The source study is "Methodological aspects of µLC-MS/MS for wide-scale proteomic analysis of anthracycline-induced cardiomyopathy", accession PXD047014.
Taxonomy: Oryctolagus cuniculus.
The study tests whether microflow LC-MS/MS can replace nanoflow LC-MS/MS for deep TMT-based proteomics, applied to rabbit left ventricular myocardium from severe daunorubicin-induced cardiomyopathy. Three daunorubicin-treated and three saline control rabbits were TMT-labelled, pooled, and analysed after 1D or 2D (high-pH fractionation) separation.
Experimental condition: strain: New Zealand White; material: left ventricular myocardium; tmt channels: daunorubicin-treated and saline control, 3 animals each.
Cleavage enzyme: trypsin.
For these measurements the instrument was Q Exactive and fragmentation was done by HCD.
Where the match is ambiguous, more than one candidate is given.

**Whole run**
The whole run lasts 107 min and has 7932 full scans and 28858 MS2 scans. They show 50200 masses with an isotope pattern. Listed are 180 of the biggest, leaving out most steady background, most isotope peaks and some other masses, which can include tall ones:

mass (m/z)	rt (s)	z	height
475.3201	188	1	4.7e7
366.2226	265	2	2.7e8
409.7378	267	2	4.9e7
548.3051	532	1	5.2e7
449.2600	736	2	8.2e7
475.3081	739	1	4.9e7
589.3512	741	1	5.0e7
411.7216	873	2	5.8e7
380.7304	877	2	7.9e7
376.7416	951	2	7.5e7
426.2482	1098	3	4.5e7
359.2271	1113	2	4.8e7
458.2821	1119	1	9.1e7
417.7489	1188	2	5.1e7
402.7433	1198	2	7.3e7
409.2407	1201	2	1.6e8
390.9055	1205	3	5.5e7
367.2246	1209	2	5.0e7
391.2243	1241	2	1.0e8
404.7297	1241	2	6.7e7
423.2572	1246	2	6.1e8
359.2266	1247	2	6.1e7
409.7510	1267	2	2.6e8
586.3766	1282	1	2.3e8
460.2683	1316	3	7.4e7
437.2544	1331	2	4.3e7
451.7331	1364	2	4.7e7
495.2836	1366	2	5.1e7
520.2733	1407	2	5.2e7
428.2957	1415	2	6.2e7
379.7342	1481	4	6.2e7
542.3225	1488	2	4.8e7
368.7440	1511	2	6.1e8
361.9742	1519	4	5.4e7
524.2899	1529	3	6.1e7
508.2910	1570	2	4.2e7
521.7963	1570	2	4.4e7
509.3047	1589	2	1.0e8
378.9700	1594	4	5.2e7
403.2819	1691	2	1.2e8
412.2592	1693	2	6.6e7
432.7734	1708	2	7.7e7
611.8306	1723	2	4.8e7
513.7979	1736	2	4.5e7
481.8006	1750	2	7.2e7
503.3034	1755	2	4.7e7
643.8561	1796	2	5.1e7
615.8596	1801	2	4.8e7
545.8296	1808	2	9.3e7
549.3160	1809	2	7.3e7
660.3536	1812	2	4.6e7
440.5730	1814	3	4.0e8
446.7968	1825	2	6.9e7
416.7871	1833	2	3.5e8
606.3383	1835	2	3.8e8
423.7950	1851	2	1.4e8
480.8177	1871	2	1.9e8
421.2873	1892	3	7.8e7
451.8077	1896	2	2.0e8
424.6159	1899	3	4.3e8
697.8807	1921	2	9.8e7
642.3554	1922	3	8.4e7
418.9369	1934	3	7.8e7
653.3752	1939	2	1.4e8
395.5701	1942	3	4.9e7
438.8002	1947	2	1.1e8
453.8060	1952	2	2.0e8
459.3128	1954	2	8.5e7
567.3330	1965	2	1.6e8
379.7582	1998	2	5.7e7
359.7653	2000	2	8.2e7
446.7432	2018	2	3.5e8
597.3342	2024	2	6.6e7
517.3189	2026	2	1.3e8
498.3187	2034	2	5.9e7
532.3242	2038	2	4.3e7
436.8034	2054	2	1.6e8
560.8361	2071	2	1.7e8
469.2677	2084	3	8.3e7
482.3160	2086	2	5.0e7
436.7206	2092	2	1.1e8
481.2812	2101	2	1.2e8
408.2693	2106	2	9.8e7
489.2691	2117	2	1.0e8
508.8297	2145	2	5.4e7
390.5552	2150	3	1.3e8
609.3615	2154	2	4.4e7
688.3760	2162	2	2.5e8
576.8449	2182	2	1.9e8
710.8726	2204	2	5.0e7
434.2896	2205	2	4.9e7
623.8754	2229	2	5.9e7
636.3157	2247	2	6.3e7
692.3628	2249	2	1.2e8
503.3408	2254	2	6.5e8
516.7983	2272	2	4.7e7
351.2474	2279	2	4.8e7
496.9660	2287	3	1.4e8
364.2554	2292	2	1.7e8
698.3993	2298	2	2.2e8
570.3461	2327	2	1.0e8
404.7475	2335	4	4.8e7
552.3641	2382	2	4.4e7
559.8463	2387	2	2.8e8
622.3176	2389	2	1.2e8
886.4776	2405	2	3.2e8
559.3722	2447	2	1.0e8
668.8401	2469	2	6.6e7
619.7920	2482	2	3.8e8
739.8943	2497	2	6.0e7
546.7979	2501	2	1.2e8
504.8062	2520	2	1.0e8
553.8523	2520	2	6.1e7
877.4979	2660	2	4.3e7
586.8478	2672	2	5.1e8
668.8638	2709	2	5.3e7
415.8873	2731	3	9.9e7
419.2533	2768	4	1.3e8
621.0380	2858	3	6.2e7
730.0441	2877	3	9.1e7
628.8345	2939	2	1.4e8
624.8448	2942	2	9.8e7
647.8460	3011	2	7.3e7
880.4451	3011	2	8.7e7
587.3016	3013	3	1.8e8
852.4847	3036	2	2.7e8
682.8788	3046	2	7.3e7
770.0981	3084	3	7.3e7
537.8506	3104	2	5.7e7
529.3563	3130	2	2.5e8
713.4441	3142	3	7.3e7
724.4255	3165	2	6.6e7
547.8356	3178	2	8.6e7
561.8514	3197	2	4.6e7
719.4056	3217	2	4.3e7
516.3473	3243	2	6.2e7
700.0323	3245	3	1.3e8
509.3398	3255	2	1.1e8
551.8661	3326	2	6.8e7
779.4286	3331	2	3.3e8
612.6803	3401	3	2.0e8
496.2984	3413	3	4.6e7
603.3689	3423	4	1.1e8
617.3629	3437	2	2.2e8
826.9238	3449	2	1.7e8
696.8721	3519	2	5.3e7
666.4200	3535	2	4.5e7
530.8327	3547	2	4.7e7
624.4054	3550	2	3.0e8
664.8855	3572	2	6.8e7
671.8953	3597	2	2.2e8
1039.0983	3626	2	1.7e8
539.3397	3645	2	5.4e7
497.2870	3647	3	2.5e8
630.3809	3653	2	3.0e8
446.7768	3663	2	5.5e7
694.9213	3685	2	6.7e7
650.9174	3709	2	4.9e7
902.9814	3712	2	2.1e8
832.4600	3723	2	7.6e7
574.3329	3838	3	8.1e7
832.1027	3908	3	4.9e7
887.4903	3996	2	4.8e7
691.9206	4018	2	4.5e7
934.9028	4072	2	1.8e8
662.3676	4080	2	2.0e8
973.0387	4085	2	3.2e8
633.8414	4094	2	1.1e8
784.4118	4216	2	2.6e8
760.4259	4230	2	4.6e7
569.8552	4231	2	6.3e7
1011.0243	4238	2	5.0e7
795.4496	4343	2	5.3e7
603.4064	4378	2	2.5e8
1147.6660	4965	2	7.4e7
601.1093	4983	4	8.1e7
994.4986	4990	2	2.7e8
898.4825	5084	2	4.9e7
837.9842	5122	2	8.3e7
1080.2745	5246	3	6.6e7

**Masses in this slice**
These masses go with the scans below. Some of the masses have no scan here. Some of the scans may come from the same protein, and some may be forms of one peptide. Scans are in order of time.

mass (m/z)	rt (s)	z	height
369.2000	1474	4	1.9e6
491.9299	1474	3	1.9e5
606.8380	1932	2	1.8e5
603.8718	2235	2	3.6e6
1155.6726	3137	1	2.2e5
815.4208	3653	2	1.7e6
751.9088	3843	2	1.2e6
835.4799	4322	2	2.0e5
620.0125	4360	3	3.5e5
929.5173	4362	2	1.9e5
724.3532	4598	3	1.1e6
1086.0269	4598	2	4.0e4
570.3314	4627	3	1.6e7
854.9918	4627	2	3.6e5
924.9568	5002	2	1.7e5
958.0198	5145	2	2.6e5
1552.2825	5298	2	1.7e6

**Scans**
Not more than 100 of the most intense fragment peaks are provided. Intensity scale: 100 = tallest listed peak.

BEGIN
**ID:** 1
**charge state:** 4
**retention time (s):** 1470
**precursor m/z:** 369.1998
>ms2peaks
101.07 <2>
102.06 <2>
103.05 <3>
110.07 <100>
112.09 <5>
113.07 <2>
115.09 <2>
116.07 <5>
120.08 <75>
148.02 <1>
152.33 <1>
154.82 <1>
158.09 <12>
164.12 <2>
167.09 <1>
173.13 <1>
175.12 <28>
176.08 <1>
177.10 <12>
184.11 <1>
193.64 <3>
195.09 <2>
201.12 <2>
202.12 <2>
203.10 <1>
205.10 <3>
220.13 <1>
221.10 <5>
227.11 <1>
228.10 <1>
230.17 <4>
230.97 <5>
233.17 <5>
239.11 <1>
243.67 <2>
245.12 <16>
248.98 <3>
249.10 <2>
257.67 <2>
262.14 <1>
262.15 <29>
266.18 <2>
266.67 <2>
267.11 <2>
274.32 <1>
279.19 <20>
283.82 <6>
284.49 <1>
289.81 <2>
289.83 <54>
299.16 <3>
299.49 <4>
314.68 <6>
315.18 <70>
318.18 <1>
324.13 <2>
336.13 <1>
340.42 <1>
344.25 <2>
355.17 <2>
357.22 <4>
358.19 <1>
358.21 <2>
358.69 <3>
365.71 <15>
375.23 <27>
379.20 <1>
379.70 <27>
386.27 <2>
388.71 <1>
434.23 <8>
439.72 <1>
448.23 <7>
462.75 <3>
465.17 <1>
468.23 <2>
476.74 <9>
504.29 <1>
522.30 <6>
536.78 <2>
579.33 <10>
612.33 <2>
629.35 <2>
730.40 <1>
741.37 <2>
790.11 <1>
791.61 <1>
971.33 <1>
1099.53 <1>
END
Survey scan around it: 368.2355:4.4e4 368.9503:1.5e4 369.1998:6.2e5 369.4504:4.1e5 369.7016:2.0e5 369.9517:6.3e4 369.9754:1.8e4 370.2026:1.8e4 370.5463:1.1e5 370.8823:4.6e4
Likeliest peptide: (tmt)-RQDEHGFISR, confident, 99%
Fragment ions: 175.12 y_1; 262.15 y_2; 375.23 y_3; 522.30 y_4; 579.33 y_5; 358.69 y_6 2+; 386.27 b_1; 193.64 b_1 2+; 257.67 b_2 2+; 629.35 b_3; 315.18 b_3 2+; 379.70 b_4 2+; 448.23 b_5 2+; 299.16 b_5 3+; 476.74 b_6 2+; 158.09 y_1-NH3; 245.12 y_2-NH3; 357.22 y_3-H2O; 358.21 y_3-NH3; 504.29 y_4-H2O; 612.33 b_3-NH3; 741.37 b_4-NH3; 439.72 b_5-NH3 2+; 468.23 b_6-NH3 2+; 167.09 internal HG-CO; 173.13 internal IS-CO; 177.10 internal GF-CO; 195.09 internal HG; 201.12 internal IS; 205.10 internal GF; 239.11 internal EH-CO; 249.10 internal EH-H2O; 267.11 internal EH; 318.18 internal GFI; 324.13 internal EHG; 101.07 imm Q; 102.06 imm E; 110.07 imm H; 112.09 imm R-NH3; 120.08 imm F; 230.17 whole tag

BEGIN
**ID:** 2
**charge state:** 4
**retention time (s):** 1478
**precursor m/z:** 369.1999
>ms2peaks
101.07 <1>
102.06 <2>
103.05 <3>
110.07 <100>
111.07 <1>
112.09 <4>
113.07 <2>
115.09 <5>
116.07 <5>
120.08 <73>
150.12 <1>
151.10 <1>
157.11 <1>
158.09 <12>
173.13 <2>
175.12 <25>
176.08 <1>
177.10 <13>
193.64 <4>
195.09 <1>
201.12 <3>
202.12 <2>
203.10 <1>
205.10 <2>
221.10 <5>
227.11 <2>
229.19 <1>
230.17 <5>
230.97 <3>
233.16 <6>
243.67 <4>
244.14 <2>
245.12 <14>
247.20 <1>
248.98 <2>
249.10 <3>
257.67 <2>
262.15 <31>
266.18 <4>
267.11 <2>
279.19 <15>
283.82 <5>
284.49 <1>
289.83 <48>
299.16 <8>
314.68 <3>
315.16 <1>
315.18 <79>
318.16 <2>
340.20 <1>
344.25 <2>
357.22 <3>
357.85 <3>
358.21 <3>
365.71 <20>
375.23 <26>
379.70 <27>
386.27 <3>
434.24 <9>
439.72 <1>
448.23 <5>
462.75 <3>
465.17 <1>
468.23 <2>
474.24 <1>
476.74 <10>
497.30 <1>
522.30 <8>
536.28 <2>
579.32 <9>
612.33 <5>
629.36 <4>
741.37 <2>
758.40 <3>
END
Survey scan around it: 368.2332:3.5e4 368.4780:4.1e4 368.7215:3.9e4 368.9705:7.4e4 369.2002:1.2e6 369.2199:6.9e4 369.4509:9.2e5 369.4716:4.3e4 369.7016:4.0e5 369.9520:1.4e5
The same precursor as scan 1 and at about the same time. Recurring here: scan 1's b_5 2+, b_5 3+, b_6 2+, y_1, y_2, y_3, y_4 and y_5.
Likeliest peptide: (tmt)-RQDEHGFISR, confident, 99%
Fragment ions: 175.12 y_1; 262.15 y_2; 375.23 y_3; 522.30 y_4; 579.32 y_5; 386.27 b_1; 193.64 b_1 2+; 257.67 b_2 2+; 629.36 b_3; 315.18 b_3 2+; 758.40 b_4; 379.70 b_4 2+; 448.23 b_5 2+; 299.16 b_5 3+; 476.74 b_6 2+; 318.16 b_6 3+; 157.11 y_1-H2O; 158.09 y_1-NH3; 244.14 y_2-H2O; 245.12 y_2-NH3; 357.22 y_3-H2O; 358.21 y_3-NH3; 497.30 b_2-NH3; 612.33 b_3-NH3; 741.37 b_4-NH3; 439.72 b_5-NH3 2+; 468.23 b_6-NH3 2+; 173.13 internal IS-CO; 177.10 internal GF-CO; 195.09 internal HG; 201.12 internal IS; 205.10 internal GF; 249.10 internal EH-H2O; 267.11 internal EH; 101.07 imm Q; 102.06 imm E; 110.07 imm H; 112.09 imm R-NH3; 120.08 imm F; 230.17 whole tag

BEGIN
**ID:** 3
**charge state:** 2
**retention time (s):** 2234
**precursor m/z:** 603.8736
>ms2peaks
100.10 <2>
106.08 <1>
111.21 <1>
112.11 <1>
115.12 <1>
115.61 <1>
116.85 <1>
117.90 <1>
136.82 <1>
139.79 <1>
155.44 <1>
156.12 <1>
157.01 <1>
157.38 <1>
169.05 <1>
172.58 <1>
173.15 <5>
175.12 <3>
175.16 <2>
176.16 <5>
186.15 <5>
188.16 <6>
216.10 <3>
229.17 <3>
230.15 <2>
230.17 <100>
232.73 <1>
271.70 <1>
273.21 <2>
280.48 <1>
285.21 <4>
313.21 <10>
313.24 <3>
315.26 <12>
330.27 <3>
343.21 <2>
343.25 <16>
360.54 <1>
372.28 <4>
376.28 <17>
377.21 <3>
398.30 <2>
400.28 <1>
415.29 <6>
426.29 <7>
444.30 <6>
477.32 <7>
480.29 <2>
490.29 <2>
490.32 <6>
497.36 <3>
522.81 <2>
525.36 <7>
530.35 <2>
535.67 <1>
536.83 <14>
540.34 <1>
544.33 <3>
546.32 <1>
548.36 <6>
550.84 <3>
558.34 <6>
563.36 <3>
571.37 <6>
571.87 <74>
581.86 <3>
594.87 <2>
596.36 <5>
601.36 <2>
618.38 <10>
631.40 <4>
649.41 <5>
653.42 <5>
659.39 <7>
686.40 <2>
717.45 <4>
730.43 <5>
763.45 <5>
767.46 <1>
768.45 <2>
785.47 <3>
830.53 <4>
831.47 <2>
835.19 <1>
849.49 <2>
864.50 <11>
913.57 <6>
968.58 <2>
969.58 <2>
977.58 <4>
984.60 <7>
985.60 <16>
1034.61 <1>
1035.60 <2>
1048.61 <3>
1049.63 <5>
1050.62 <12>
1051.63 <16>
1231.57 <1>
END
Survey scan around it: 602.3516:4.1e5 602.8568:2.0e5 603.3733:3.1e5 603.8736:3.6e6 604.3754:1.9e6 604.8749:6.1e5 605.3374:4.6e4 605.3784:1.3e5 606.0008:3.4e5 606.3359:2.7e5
Likeliest peptide: (tmt)-LTNTATK(tmt), fairly confident, 90%
Fragment ions: 376.28 y_1; 477.32 y_2; 548.36 y_3; 649.41 y_4; 763.45 y_5; 864.50 y_6; 343.25 b_1; 444.30 b_2; 558.34 b_3; 659.39 b_4; 730.43 b_5; 831.47 b_6; 631.40 y_4-H2O; 426.29 b_2-H2O; 540.34 b_3-H2O; 315.26 a_1; 530.35 a_3; 594.87 prec-H2O 2+; 230.17 whole tag

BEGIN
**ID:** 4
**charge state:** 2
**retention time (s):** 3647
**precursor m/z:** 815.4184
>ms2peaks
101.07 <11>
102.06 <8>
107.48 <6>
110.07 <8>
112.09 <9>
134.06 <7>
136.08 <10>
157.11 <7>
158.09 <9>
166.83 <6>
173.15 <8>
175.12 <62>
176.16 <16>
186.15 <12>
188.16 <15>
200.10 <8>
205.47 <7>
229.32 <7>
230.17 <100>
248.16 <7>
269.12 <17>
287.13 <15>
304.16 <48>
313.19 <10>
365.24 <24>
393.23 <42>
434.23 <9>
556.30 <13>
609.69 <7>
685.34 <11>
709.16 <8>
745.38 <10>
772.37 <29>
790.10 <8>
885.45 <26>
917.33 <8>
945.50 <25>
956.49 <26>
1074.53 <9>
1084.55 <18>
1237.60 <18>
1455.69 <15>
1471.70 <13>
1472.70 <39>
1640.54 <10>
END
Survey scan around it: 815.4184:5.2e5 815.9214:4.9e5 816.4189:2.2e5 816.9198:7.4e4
Likeliest peptide: (tmt)-YYESLAQLEER, confident, 99%
Fragment ions: 175.12 y_1; 304.16 y_2; 745.38 y_6; 945.50 y_8; 1237.60 y_10; 393.23 b_1; 556.30 b_2; 685.34 b_3; 772.37 b_4; 885.45 b_5; 956.49 b_6; 1084.55 b_7; 157.11 y_1-H2O; 158.09 y_1-NH3; 287.13 y_2-NH3; 365.24 a_1; 200.10 internal AQ; 313.19 internal LAQ; 101.07 imm Q; 102.06 imm E; 112.09 imm R-NH3; 136.08 imm Y; 230.17 whole tag

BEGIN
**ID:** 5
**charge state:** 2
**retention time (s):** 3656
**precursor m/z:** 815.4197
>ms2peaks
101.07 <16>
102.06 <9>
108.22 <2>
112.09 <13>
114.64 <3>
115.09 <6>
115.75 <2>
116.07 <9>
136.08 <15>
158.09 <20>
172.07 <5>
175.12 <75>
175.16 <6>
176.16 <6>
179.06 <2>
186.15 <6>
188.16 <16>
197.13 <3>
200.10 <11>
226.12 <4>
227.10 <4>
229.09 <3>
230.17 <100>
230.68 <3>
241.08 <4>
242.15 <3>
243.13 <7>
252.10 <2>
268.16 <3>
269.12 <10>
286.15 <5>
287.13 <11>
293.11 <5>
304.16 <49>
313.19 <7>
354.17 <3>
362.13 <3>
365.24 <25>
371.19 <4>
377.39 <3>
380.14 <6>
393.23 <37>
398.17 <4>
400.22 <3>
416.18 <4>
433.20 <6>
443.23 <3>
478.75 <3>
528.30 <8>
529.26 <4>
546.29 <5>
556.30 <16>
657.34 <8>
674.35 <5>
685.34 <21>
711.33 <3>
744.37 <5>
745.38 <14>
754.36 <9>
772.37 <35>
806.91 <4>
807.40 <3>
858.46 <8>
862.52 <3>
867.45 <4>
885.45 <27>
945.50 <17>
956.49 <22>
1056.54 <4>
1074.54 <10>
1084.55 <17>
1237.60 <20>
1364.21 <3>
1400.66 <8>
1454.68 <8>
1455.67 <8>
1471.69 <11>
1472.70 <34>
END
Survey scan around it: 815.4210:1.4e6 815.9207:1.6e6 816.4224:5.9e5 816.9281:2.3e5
Same precursor as scan 4 and at about the same time. Shared peaks include that scan's b_5, b_6, b_7, y_1, y_2, y_6, y_8 and y_10.
Likeliest peptide: (tmt)-YYESLAQLEER, confident, 99%
Fragment ions: 175.12 y_1; 304.16 y_2; 433.20 y_3; 546.29 y_4; 674.35 y_5; 745.38 y_6; 858.46 y_7; 945.50 y_8; 1074.54 y_9; 1237.60 y_10; 393.23 b_1; 556.30 b_2; 685.34 b_3; 772.37 b_4; 885.45 b_5; 956.49 b_6; 1084.55 b_7; 158.09 y_1-NH3; 286.15 y_2-H2O; 287.13 y_2-NH3; 416.18 y_3-NH3; 529.26 y_4-NH3; 754.36 b_4-H2O; 867.45 b_5-H2O; 365.24 a_1; 528.30 a_2; 657.34 a_3; 744.37 a_4; 806.91 prec-NH3 2+; 200.10 internal AQ; 242.15 internal QL; 243.13 internal LE; 293.11 internal YE; 313.19 internal LAQ; 362.13 internal YES-H2O; 371.19 internal QLE; 380.14 internal YES; 400.22 internal SLAQ; 101.07 imm Q; 102.06 imm E; 112.09 imm R-NH3; 136.08 imm Y; 230.17 whole tag

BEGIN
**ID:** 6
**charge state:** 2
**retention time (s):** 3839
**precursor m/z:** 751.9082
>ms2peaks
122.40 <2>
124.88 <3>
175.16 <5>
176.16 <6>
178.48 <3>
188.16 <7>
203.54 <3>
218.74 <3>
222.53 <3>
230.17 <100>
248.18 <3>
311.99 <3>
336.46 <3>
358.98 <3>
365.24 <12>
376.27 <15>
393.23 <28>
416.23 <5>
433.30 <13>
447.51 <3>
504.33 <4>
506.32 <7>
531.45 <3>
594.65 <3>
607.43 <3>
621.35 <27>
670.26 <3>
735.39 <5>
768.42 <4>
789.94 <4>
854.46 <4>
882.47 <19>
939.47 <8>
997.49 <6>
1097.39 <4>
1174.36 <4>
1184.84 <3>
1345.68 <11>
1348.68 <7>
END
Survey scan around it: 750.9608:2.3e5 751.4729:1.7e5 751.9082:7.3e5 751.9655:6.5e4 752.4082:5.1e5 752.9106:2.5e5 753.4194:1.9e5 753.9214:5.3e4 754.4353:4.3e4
Likeliest peptide: (tmt)-YLDGGFGMGK(tmt), confident, 99%
Fragment ions: 376.27 y_1; 433.30 y_2; 768.42 y_5; 997.49 y_8; 393.23 b_1; 506.32 b_2; 621.35 b_3; 735.39 b_5; 882.47 b_6; 939.47 b_7; 365.24 a_1; 854.46 a_6; 230.17 whole tag

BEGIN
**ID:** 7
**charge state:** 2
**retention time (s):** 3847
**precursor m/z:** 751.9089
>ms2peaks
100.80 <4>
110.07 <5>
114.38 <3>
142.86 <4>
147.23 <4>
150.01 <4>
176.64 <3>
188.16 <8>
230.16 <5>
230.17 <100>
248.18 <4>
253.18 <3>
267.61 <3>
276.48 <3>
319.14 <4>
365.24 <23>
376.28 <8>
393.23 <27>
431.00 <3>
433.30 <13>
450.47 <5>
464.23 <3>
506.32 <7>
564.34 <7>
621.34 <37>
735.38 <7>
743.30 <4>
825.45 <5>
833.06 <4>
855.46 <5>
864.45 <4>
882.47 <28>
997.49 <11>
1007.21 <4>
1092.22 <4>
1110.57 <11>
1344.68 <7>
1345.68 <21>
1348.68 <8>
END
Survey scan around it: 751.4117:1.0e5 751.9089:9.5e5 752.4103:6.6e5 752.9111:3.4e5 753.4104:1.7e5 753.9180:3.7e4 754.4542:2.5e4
Same precursor as scan 6 and at about the same time. The peaks in common include that scan's b_1, b_2, b_3, b_5, b_6, y_1, y_2 and y_8.
Likeliest peptide: (tmt)-YLDGGFGMGK(tmt), confident, 99%
Fragment ions: 376.28 y_1; 433.30 y_2; 564.34 y_3; 825.45 y_6; 997.49 y_8; 1110.57 y_9; 393.23 b_1; 506.32 b_2; 621.34 b_3; 735.38 b_5; 882.47 b_6; 864.45 b_6-H2O; 365.24 a_1; 319.14 internal GGFG; 230.17 whole tag

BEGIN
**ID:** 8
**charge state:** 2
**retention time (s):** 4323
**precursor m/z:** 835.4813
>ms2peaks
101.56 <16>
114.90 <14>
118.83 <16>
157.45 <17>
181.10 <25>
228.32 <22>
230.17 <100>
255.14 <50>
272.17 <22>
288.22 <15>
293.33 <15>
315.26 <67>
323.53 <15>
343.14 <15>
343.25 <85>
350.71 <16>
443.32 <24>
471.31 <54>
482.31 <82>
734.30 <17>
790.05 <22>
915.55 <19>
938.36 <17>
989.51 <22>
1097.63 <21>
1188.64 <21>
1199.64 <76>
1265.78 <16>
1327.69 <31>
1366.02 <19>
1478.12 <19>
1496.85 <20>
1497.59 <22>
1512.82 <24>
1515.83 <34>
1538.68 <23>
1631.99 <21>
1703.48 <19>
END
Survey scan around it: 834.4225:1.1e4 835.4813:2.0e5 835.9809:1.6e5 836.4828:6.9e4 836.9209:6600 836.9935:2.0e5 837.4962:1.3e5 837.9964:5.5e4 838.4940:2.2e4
Likeliest peptide: (tmt)-IQPLSFSGEPLPR, confident, 99%
Fragment ions: 272.17 y_2; 482.31 y_4; 989.51 y_9; 1199.64 y_11; 1327.69 y_12; 343.25 b_1; 471.31 b_2; 915.55 b_6; 1188.64 b_9; 255.14 y_2-NH3; 315.26 a_1; 443.32 a_2; 230.17 whole tag

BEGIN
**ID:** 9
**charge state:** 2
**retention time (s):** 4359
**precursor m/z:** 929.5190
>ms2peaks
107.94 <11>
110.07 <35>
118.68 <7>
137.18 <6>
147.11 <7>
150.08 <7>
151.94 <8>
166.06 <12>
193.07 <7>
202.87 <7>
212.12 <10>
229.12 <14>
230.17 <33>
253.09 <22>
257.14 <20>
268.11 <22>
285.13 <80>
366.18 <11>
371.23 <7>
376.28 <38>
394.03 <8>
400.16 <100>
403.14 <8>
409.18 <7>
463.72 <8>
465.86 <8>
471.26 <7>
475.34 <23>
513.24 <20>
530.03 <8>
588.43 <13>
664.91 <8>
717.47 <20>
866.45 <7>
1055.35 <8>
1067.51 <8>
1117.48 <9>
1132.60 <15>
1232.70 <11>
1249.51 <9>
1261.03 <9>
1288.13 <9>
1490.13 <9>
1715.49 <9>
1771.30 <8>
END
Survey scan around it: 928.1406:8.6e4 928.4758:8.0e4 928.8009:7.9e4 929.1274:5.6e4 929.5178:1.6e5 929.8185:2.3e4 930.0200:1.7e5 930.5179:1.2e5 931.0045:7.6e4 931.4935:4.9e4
Likeliest peptide: FHDIISDAEIEIVK(tmt), fairly confident, 90%
Fragment ions: 376.28 y_1; 475.34 y_2; 588.43 y_3; 717.47 y_4; 1232.70 y_9; 285.13 b_2; 400.16 b_3; 513.24 b_4; 257.14 a_2; 229.12 internal DI; 253.09 internal HD; 366.18 internal HDI; 403.14 internal SDAE; 110.07 imm H; 230.17 whole tag

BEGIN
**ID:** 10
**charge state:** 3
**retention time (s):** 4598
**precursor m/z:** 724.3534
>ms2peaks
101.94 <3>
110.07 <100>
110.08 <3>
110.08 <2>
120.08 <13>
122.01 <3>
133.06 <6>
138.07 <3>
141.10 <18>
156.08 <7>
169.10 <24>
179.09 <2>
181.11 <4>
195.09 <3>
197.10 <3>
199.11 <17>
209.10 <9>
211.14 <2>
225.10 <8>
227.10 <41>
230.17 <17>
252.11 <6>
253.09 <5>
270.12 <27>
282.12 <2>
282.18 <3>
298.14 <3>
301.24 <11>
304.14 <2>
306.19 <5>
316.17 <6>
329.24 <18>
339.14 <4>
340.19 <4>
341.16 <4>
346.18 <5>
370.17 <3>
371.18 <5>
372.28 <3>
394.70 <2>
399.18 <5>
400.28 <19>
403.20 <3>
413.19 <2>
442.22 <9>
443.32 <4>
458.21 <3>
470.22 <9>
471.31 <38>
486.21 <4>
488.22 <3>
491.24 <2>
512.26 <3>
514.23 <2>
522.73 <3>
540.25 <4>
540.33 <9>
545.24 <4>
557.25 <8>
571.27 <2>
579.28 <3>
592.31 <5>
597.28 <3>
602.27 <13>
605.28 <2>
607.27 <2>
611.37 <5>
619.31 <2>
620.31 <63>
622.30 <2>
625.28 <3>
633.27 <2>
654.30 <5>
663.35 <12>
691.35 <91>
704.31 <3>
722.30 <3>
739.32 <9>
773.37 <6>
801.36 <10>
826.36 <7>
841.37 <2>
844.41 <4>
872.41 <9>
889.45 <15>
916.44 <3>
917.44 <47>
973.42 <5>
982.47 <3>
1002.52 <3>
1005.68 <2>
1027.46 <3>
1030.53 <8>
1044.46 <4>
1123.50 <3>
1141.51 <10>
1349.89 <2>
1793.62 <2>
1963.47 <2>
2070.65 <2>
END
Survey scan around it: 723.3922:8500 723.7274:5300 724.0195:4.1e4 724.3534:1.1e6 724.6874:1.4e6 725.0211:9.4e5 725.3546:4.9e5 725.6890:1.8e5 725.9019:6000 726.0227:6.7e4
Likeliest peptide: (tmt)-VAAC(mmts)APELPAFSHGGFAHN, confident, 99%
Fragment ions: 133.06 y_1; 270.12 y_2; 341.16 y_3; 488.22 y_4; 545.24 y_5; 602.27 y_6; 739.32 y_7; 370.17 y_7 2+; 826.36 y_8; 973.42 y_9; 1044.46 y_10; 522.73 y_10 2+; 1141.51 y_11; 571.27 y_11 2+; 329.24 b_1; 400.28 b_2; 471.31 b_3; 620.31 b_4; 691.35 b_5; 917.44 b_7; 1030.53 b_8; 252.11 y_2-H2O; 253.09 y_2-NH3; 470.22 y_4-H2O; 722.30 y_7-NH3; 1123.50 y_11-H2O; 301.24 a_1; 372.28 a_2; 443.32 a_3; 592.31 a_4; 663.35 a_5; 889.45 a_7; 141.10 internal AP-CO; 169.10 internal AP; 181.11 internal AH-CO; 195.09 internal HG; 197.10 internal SH-CO; 199.11 internal PE-CO; 209.10 internal AH; 211.14 internal LP; 225.10 internal SH; 227.10 internal PE; 282.12 internal SHG; 282.18 internal LPA; 298.14 internal APE; 316.17 internal PAF; 339.14 internal SHGG; 340.19 internal PEL; 399.18 internal HGGF; 403.20 internal PAFS; 413.19 internal GFAH; 540.25 internal PAFSH; 597.28 internal PAFSHG; 110.07 imm H; 120.08 imm F; 230.17 whole tag

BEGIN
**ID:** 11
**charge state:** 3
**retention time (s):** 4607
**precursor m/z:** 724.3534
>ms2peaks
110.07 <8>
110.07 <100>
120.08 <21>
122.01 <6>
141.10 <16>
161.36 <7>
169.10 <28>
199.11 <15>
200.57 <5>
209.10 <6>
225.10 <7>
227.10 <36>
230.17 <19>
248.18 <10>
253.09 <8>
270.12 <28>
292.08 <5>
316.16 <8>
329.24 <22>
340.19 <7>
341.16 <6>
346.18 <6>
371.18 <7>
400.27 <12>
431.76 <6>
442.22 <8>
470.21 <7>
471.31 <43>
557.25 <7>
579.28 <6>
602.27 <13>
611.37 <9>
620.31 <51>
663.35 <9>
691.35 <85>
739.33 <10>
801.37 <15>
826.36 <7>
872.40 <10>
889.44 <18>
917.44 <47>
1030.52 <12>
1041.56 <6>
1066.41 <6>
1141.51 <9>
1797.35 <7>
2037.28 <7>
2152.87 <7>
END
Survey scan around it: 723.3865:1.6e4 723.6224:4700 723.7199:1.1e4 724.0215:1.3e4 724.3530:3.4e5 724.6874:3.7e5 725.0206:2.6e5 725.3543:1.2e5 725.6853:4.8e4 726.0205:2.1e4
The same precursor as scan 10 and at about the same time. The peaks in common include scan 10's b_7, b_8, y_2, y_3, y_6, y_7, y_8 and y_11.
Likeliest peptide: (tmt)-VAAC(mmts)APELPAFSHGGFAHN, confident, 99%
Fragment ions: 270.12 y_2; 341.16 y_3; 602.27 y_6; 739.33 y_7; 826.36 y_8; 1141.51 y_11; 329.24 b_1; 400.27 b_2; 471.31 b_3; 620.31 b_4; 691.35 b_5; 917.44 b_7; 1030.52 b_8; 253.09 y_2-NH3; 470.21 y_4-H2O; 663.35 a_5; 889.44 a_7; 141.10 internal AP-CO; 169.10 internal AP; 199.11 internal PE-CO; 209.10 internal AH; 225.10 internal SH; 227.10 internal PE; 292.08 internal AAC(mmts); 316.16 internal PAF; 340.19 internal PEL; 110.07 imm H; 120.08 imm F; 230.17 whole tag

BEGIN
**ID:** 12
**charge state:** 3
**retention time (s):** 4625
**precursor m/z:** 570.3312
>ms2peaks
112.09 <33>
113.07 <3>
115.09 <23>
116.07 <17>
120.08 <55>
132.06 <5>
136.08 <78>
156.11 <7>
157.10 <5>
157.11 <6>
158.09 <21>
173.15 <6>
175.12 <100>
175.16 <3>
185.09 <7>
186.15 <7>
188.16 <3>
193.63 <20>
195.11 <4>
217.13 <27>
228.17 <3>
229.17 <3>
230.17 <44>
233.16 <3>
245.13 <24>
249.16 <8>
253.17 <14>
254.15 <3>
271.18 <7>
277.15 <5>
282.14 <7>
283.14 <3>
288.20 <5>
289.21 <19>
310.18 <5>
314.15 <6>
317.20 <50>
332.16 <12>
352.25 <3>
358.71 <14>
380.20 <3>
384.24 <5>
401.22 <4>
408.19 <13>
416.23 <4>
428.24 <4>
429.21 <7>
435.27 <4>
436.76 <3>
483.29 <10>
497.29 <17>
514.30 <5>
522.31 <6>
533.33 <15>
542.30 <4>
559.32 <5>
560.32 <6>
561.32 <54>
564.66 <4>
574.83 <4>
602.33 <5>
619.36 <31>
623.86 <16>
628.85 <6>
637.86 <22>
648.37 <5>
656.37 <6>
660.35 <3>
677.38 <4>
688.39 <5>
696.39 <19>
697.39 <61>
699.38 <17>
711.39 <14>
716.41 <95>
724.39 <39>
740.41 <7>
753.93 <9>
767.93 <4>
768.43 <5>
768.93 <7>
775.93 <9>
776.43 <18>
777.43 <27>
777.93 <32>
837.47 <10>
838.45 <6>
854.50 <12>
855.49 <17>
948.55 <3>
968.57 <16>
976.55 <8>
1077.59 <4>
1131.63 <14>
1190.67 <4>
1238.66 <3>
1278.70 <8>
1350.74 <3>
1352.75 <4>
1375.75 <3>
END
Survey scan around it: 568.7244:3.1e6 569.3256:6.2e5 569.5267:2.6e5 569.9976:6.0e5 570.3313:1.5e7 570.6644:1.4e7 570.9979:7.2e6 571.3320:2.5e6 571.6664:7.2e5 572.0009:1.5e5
Likeliest peptide: (tmt)-SPFYLRPPSFLR, confident, 99%
Fragment ions: 175.12 y_1; 288.20 y_2; 435.27 y_3; 522.31 y_4; 619.36 y_5; 310.18 y_5 2+; 716.41 y_6; 358.71 y_6 2+; 436.76 y_7 2+; 574.83 y_9 2+; 648.37 y_10 2+; 317.20 b_1; 561.32 b_3; 724.39 b_4; 837.47 b_5; 497.29 b_6 2+; 637.86 b_9 2+; 711.39 b_10 2+; 767.93 b_11 2+; 157.11 y_1-H2O; 158.09 y_1-NH3; 271.18 y_2-NH3; 602.33 y_5-NH3; 699.38 y_6-NH3; 854.50 y_7-H2O; 855.49 y_7-NH3; 428.24 y_7-NH3 2+; 968.57 y_8-NH3; 1131.63 y_9-NH3; 1278.70 y_10-NH3; 1375.75 y_11-NH3; 976.55 b_6-NH3; 628.85 b_9-H2O 2+; 289.21 a_1; 533.33 a_3; 696.39 a_4; 564.66 prec-NH3 3+; 157.10 internal PS-CO; 185.09 internal PS; 195.11 internal PP; 217.13 internal PF-CO; 245.13 internal PF; 249.16 internal YL-CO; 277.15 internal YL; 282.14 internal PPS; 314.15 internal PSF-H2O; 332.16 internal PSF; 408.19 internal PFY; 429.21 internal PPSF; 542.30 internal PPSFL; 677.38 internal PFYLR; 112.09 imm R-NH3; 120.08 imm F; 136.08 imm Y; 230.17 whole tag; 768.43 b_11 2+ iso1; 768.93 b_11 2+ iso2

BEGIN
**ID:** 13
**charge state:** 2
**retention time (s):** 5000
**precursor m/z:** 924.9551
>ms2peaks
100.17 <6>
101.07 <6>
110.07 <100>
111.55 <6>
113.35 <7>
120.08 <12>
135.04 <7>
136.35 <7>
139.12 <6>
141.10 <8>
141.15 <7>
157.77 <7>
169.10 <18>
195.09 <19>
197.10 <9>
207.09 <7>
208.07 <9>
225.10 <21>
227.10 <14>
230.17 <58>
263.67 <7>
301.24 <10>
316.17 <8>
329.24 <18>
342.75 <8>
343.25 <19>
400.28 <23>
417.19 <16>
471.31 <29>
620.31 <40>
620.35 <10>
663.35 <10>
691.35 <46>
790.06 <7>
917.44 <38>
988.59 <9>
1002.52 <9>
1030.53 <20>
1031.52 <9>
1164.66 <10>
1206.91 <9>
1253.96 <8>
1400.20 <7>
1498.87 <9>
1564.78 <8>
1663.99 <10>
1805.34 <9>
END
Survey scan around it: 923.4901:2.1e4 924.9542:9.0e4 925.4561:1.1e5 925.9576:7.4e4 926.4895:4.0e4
Relative to scan 10, this peptide measures about 322.14 Da lighter. Recurring here: that scan's b_1, b_2, b_3, b_4, b_5, b_7 and b_8. Shifted by that mass: scan 10's y_7 to 417.19 (y_4 here).
Likeliest peptide: (tmt)-VAAC(mmts)APELPAFSHGGF, confident, 99%
Fragment ions: 417.19 y_4; 329.24 b_1; 400.28 b_2; 471.31 b_3; 620.31 b_4; 691.35 b_5; 917.44 b_7; 1030.53 b_8; 301.24 a_1; 663.35 a_5; 141.10 internal AP-CO; 169.10 internal AP; 195.09 internal HG; 197.10 internal SH-CO; 207.09 internal SH-H2O; 225.10 internal SH; 227.10 internal PE; 316.17 internal PAF; 110.07 imm H; 120.08 imm F; 230.17 whole tag

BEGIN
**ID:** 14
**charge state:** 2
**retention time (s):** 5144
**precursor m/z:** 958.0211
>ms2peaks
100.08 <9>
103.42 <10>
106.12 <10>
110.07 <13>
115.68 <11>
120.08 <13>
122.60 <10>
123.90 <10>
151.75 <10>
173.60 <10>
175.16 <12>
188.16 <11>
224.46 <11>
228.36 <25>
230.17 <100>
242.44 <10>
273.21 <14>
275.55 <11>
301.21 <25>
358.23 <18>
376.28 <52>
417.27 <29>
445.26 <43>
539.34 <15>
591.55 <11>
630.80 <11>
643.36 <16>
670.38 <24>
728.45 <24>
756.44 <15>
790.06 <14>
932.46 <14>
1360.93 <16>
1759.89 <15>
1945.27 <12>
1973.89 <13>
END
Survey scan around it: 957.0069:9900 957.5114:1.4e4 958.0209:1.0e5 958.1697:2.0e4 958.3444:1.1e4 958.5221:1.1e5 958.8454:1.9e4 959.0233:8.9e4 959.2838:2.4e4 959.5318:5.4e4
Likeliest peptide: (tmt)-AGSPTLLNC(mmts)LMYK(tmt), confident, 99%
Fragment ions: 376.28 y_1; 539.34 y_2; 670.38 y_3; 932.46 y_5; 301.21 b_1; 358.23 b_2; 445.26 b_3; 643.36 b_5; 756.44 b_6; 273.21 a_1; 417.27 a_3; 728.45 a_6; 230.17 whole tag

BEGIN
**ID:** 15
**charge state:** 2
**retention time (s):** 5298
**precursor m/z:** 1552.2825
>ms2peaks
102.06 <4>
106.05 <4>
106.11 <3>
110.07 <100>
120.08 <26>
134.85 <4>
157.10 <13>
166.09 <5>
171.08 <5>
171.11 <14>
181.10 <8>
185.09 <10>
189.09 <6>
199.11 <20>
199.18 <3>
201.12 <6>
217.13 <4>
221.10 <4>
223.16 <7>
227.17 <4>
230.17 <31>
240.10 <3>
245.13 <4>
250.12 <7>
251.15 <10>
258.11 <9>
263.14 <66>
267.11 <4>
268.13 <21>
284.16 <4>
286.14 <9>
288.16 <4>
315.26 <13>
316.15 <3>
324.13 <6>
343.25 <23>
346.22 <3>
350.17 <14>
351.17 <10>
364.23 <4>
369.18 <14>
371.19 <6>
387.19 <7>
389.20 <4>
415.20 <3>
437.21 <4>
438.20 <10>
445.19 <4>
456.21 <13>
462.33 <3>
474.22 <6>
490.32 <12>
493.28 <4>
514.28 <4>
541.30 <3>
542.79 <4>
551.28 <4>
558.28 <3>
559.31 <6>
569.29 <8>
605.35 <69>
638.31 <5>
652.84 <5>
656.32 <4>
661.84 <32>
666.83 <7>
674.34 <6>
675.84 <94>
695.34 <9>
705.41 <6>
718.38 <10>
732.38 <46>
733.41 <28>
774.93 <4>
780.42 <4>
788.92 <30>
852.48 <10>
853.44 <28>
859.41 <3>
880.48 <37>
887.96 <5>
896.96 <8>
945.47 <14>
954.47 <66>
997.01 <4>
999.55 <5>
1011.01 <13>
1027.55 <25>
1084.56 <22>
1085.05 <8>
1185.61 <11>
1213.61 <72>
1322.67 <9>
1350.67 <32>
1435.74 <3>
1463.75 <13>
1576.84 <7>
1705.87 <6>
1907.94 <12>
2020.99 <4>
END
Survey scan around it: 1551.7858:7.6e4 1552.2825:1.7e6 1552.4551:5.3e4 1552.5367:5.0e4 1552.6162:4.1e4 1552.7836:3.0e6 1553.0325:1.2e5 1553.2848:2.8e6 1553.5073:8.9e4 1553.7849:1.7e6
Likeliest peptide: (tmt)-LFDQFFGEHLLESDLFPTSTSLSPF, confident, 99%
Fragment ions: 166.09 y_1; 263.14 y_2; 350.17 y_3; 343.25 b_1; 490.32 b_2; 605.35 b_3; 733.41 b_4; 880.48 b_5; 1027.55 b_6; 1084.56 b_7; 1213.61 b_8; 1350.67 b_9; 1463.75 b_10; 1576.84 b_11; 1705.87 b_12; 853.44 b_12 2+; 896.96 b_13 2+; 1907.94 b_14; 954.47 b_14 2+; 1011.01 b_15 2+; 245.13 y_2-H2O; 887.96 b_13-H2O 2+; 945.47 b_14-H2O 2+; 315.26 a_1; 462.33 a_2; 705.41 a_4; 852.48 a_5; 999.55 a_6; 1185.61 a_8; 1322.67 a_9; 157.10 internal SP-CO; 171.08 internal TS-H2O; 171.11 internal PT-CO; 181.10 internal PT-H2O; 185.09 internal SP; 189.09 internal TS; 199.11 internal PT; 199.18 internal LL-CO; 201.12 internal SL; 223.16 internal HL-CO; 227.17 internal LL; 251.15 internal HL; 267.11 internal EH; 268.13 internal PTS-H2O; 286.14 internal PTS; 288.16 internal SLS; 316.15 internal SDL; 324.13 internal GEH; 364.23 internal HLL; 387.19 internal PTST; 389.20 internal STSL; 437.21 internal GEHL; 445.19 internal LESD; 474.22 internal PTSTS; 493.28 internal EHLL; 102.06 imm E; 110.07 imm H; 120.08 imm F; 230.17 whole tag

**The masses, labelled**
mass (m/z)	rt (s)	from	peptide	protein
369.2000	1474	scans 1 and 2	(tmt)-RQDEHGFISR	CRYAB
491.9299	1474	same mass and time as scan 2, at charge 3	(tmt)-RQDEHGFISR	CRYAB
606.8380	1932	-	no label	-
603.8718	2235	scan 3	(tmt)-LTNTATK(tmt)	P4HA1
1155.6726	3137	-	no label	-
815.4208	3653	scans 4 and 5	(tmt)-YYESLAQLEER	AOC3
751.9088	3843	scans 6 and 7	(tmt)-YLDGGFGMGK(tmt)	AOC3
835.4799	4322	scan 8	(tmt)-IQPLSFSGEPLPR	AOC3
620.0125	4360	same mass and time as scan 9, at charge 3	FHDIISDAEIEIVK(tmt)	P4HA1
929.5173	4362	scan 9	FHDIISDAEIEIVK(tmt)	P4HA1
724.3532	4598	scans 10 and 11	(tmt)-VAAC(mmts)APELPAFSHGGFAHN	AOC3
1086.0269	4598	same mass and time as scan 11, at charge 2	(tmt)-VAAC(mmts)APELPAFSHGGFAHN	AOC3
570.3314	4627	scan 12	(tmt)-SPFYLRPPSFLR	CRYAB
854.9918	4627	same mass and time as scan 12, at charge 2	(tmt)-SPFYLRPPSFLR	CRYAB
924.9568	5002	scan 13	(tmt)-VAAC(mmts)APELPAFSHGGF	AOC3
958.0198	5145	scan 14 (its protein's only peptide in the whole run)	(tmt)-AGSPTLLNC(mmts)LMYK(tmt)	STT3B (rests on one peptide)
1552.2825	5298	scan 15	(tmt)-LFDQFFGEHLLESDLFPTSTSLSPF	CRYAB

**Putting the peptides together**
- Scans 1, 2, 12 and 15: 3 peptides of Alpha-crystallin B chain (CRYAB, P41316). These scans cover residues 23-56 and 107-116 of its 175 residues.
- Scans 3 and 9: 2 peptides of Prolyl 4-hydroxylase subunit alpha-1 (P4HA1, G1SXT7). These scans cover residues 66-72 and 340-353 of its 534 residues.
- Scans 4, 5, 6, 7, 8, 10, 11 and 13: 5 peptides of Amine oxidase (AOC3, A0A5F9D990). These scans cover residues 270-280, 384-393, 605-617 and 745-763 of its 763 residues.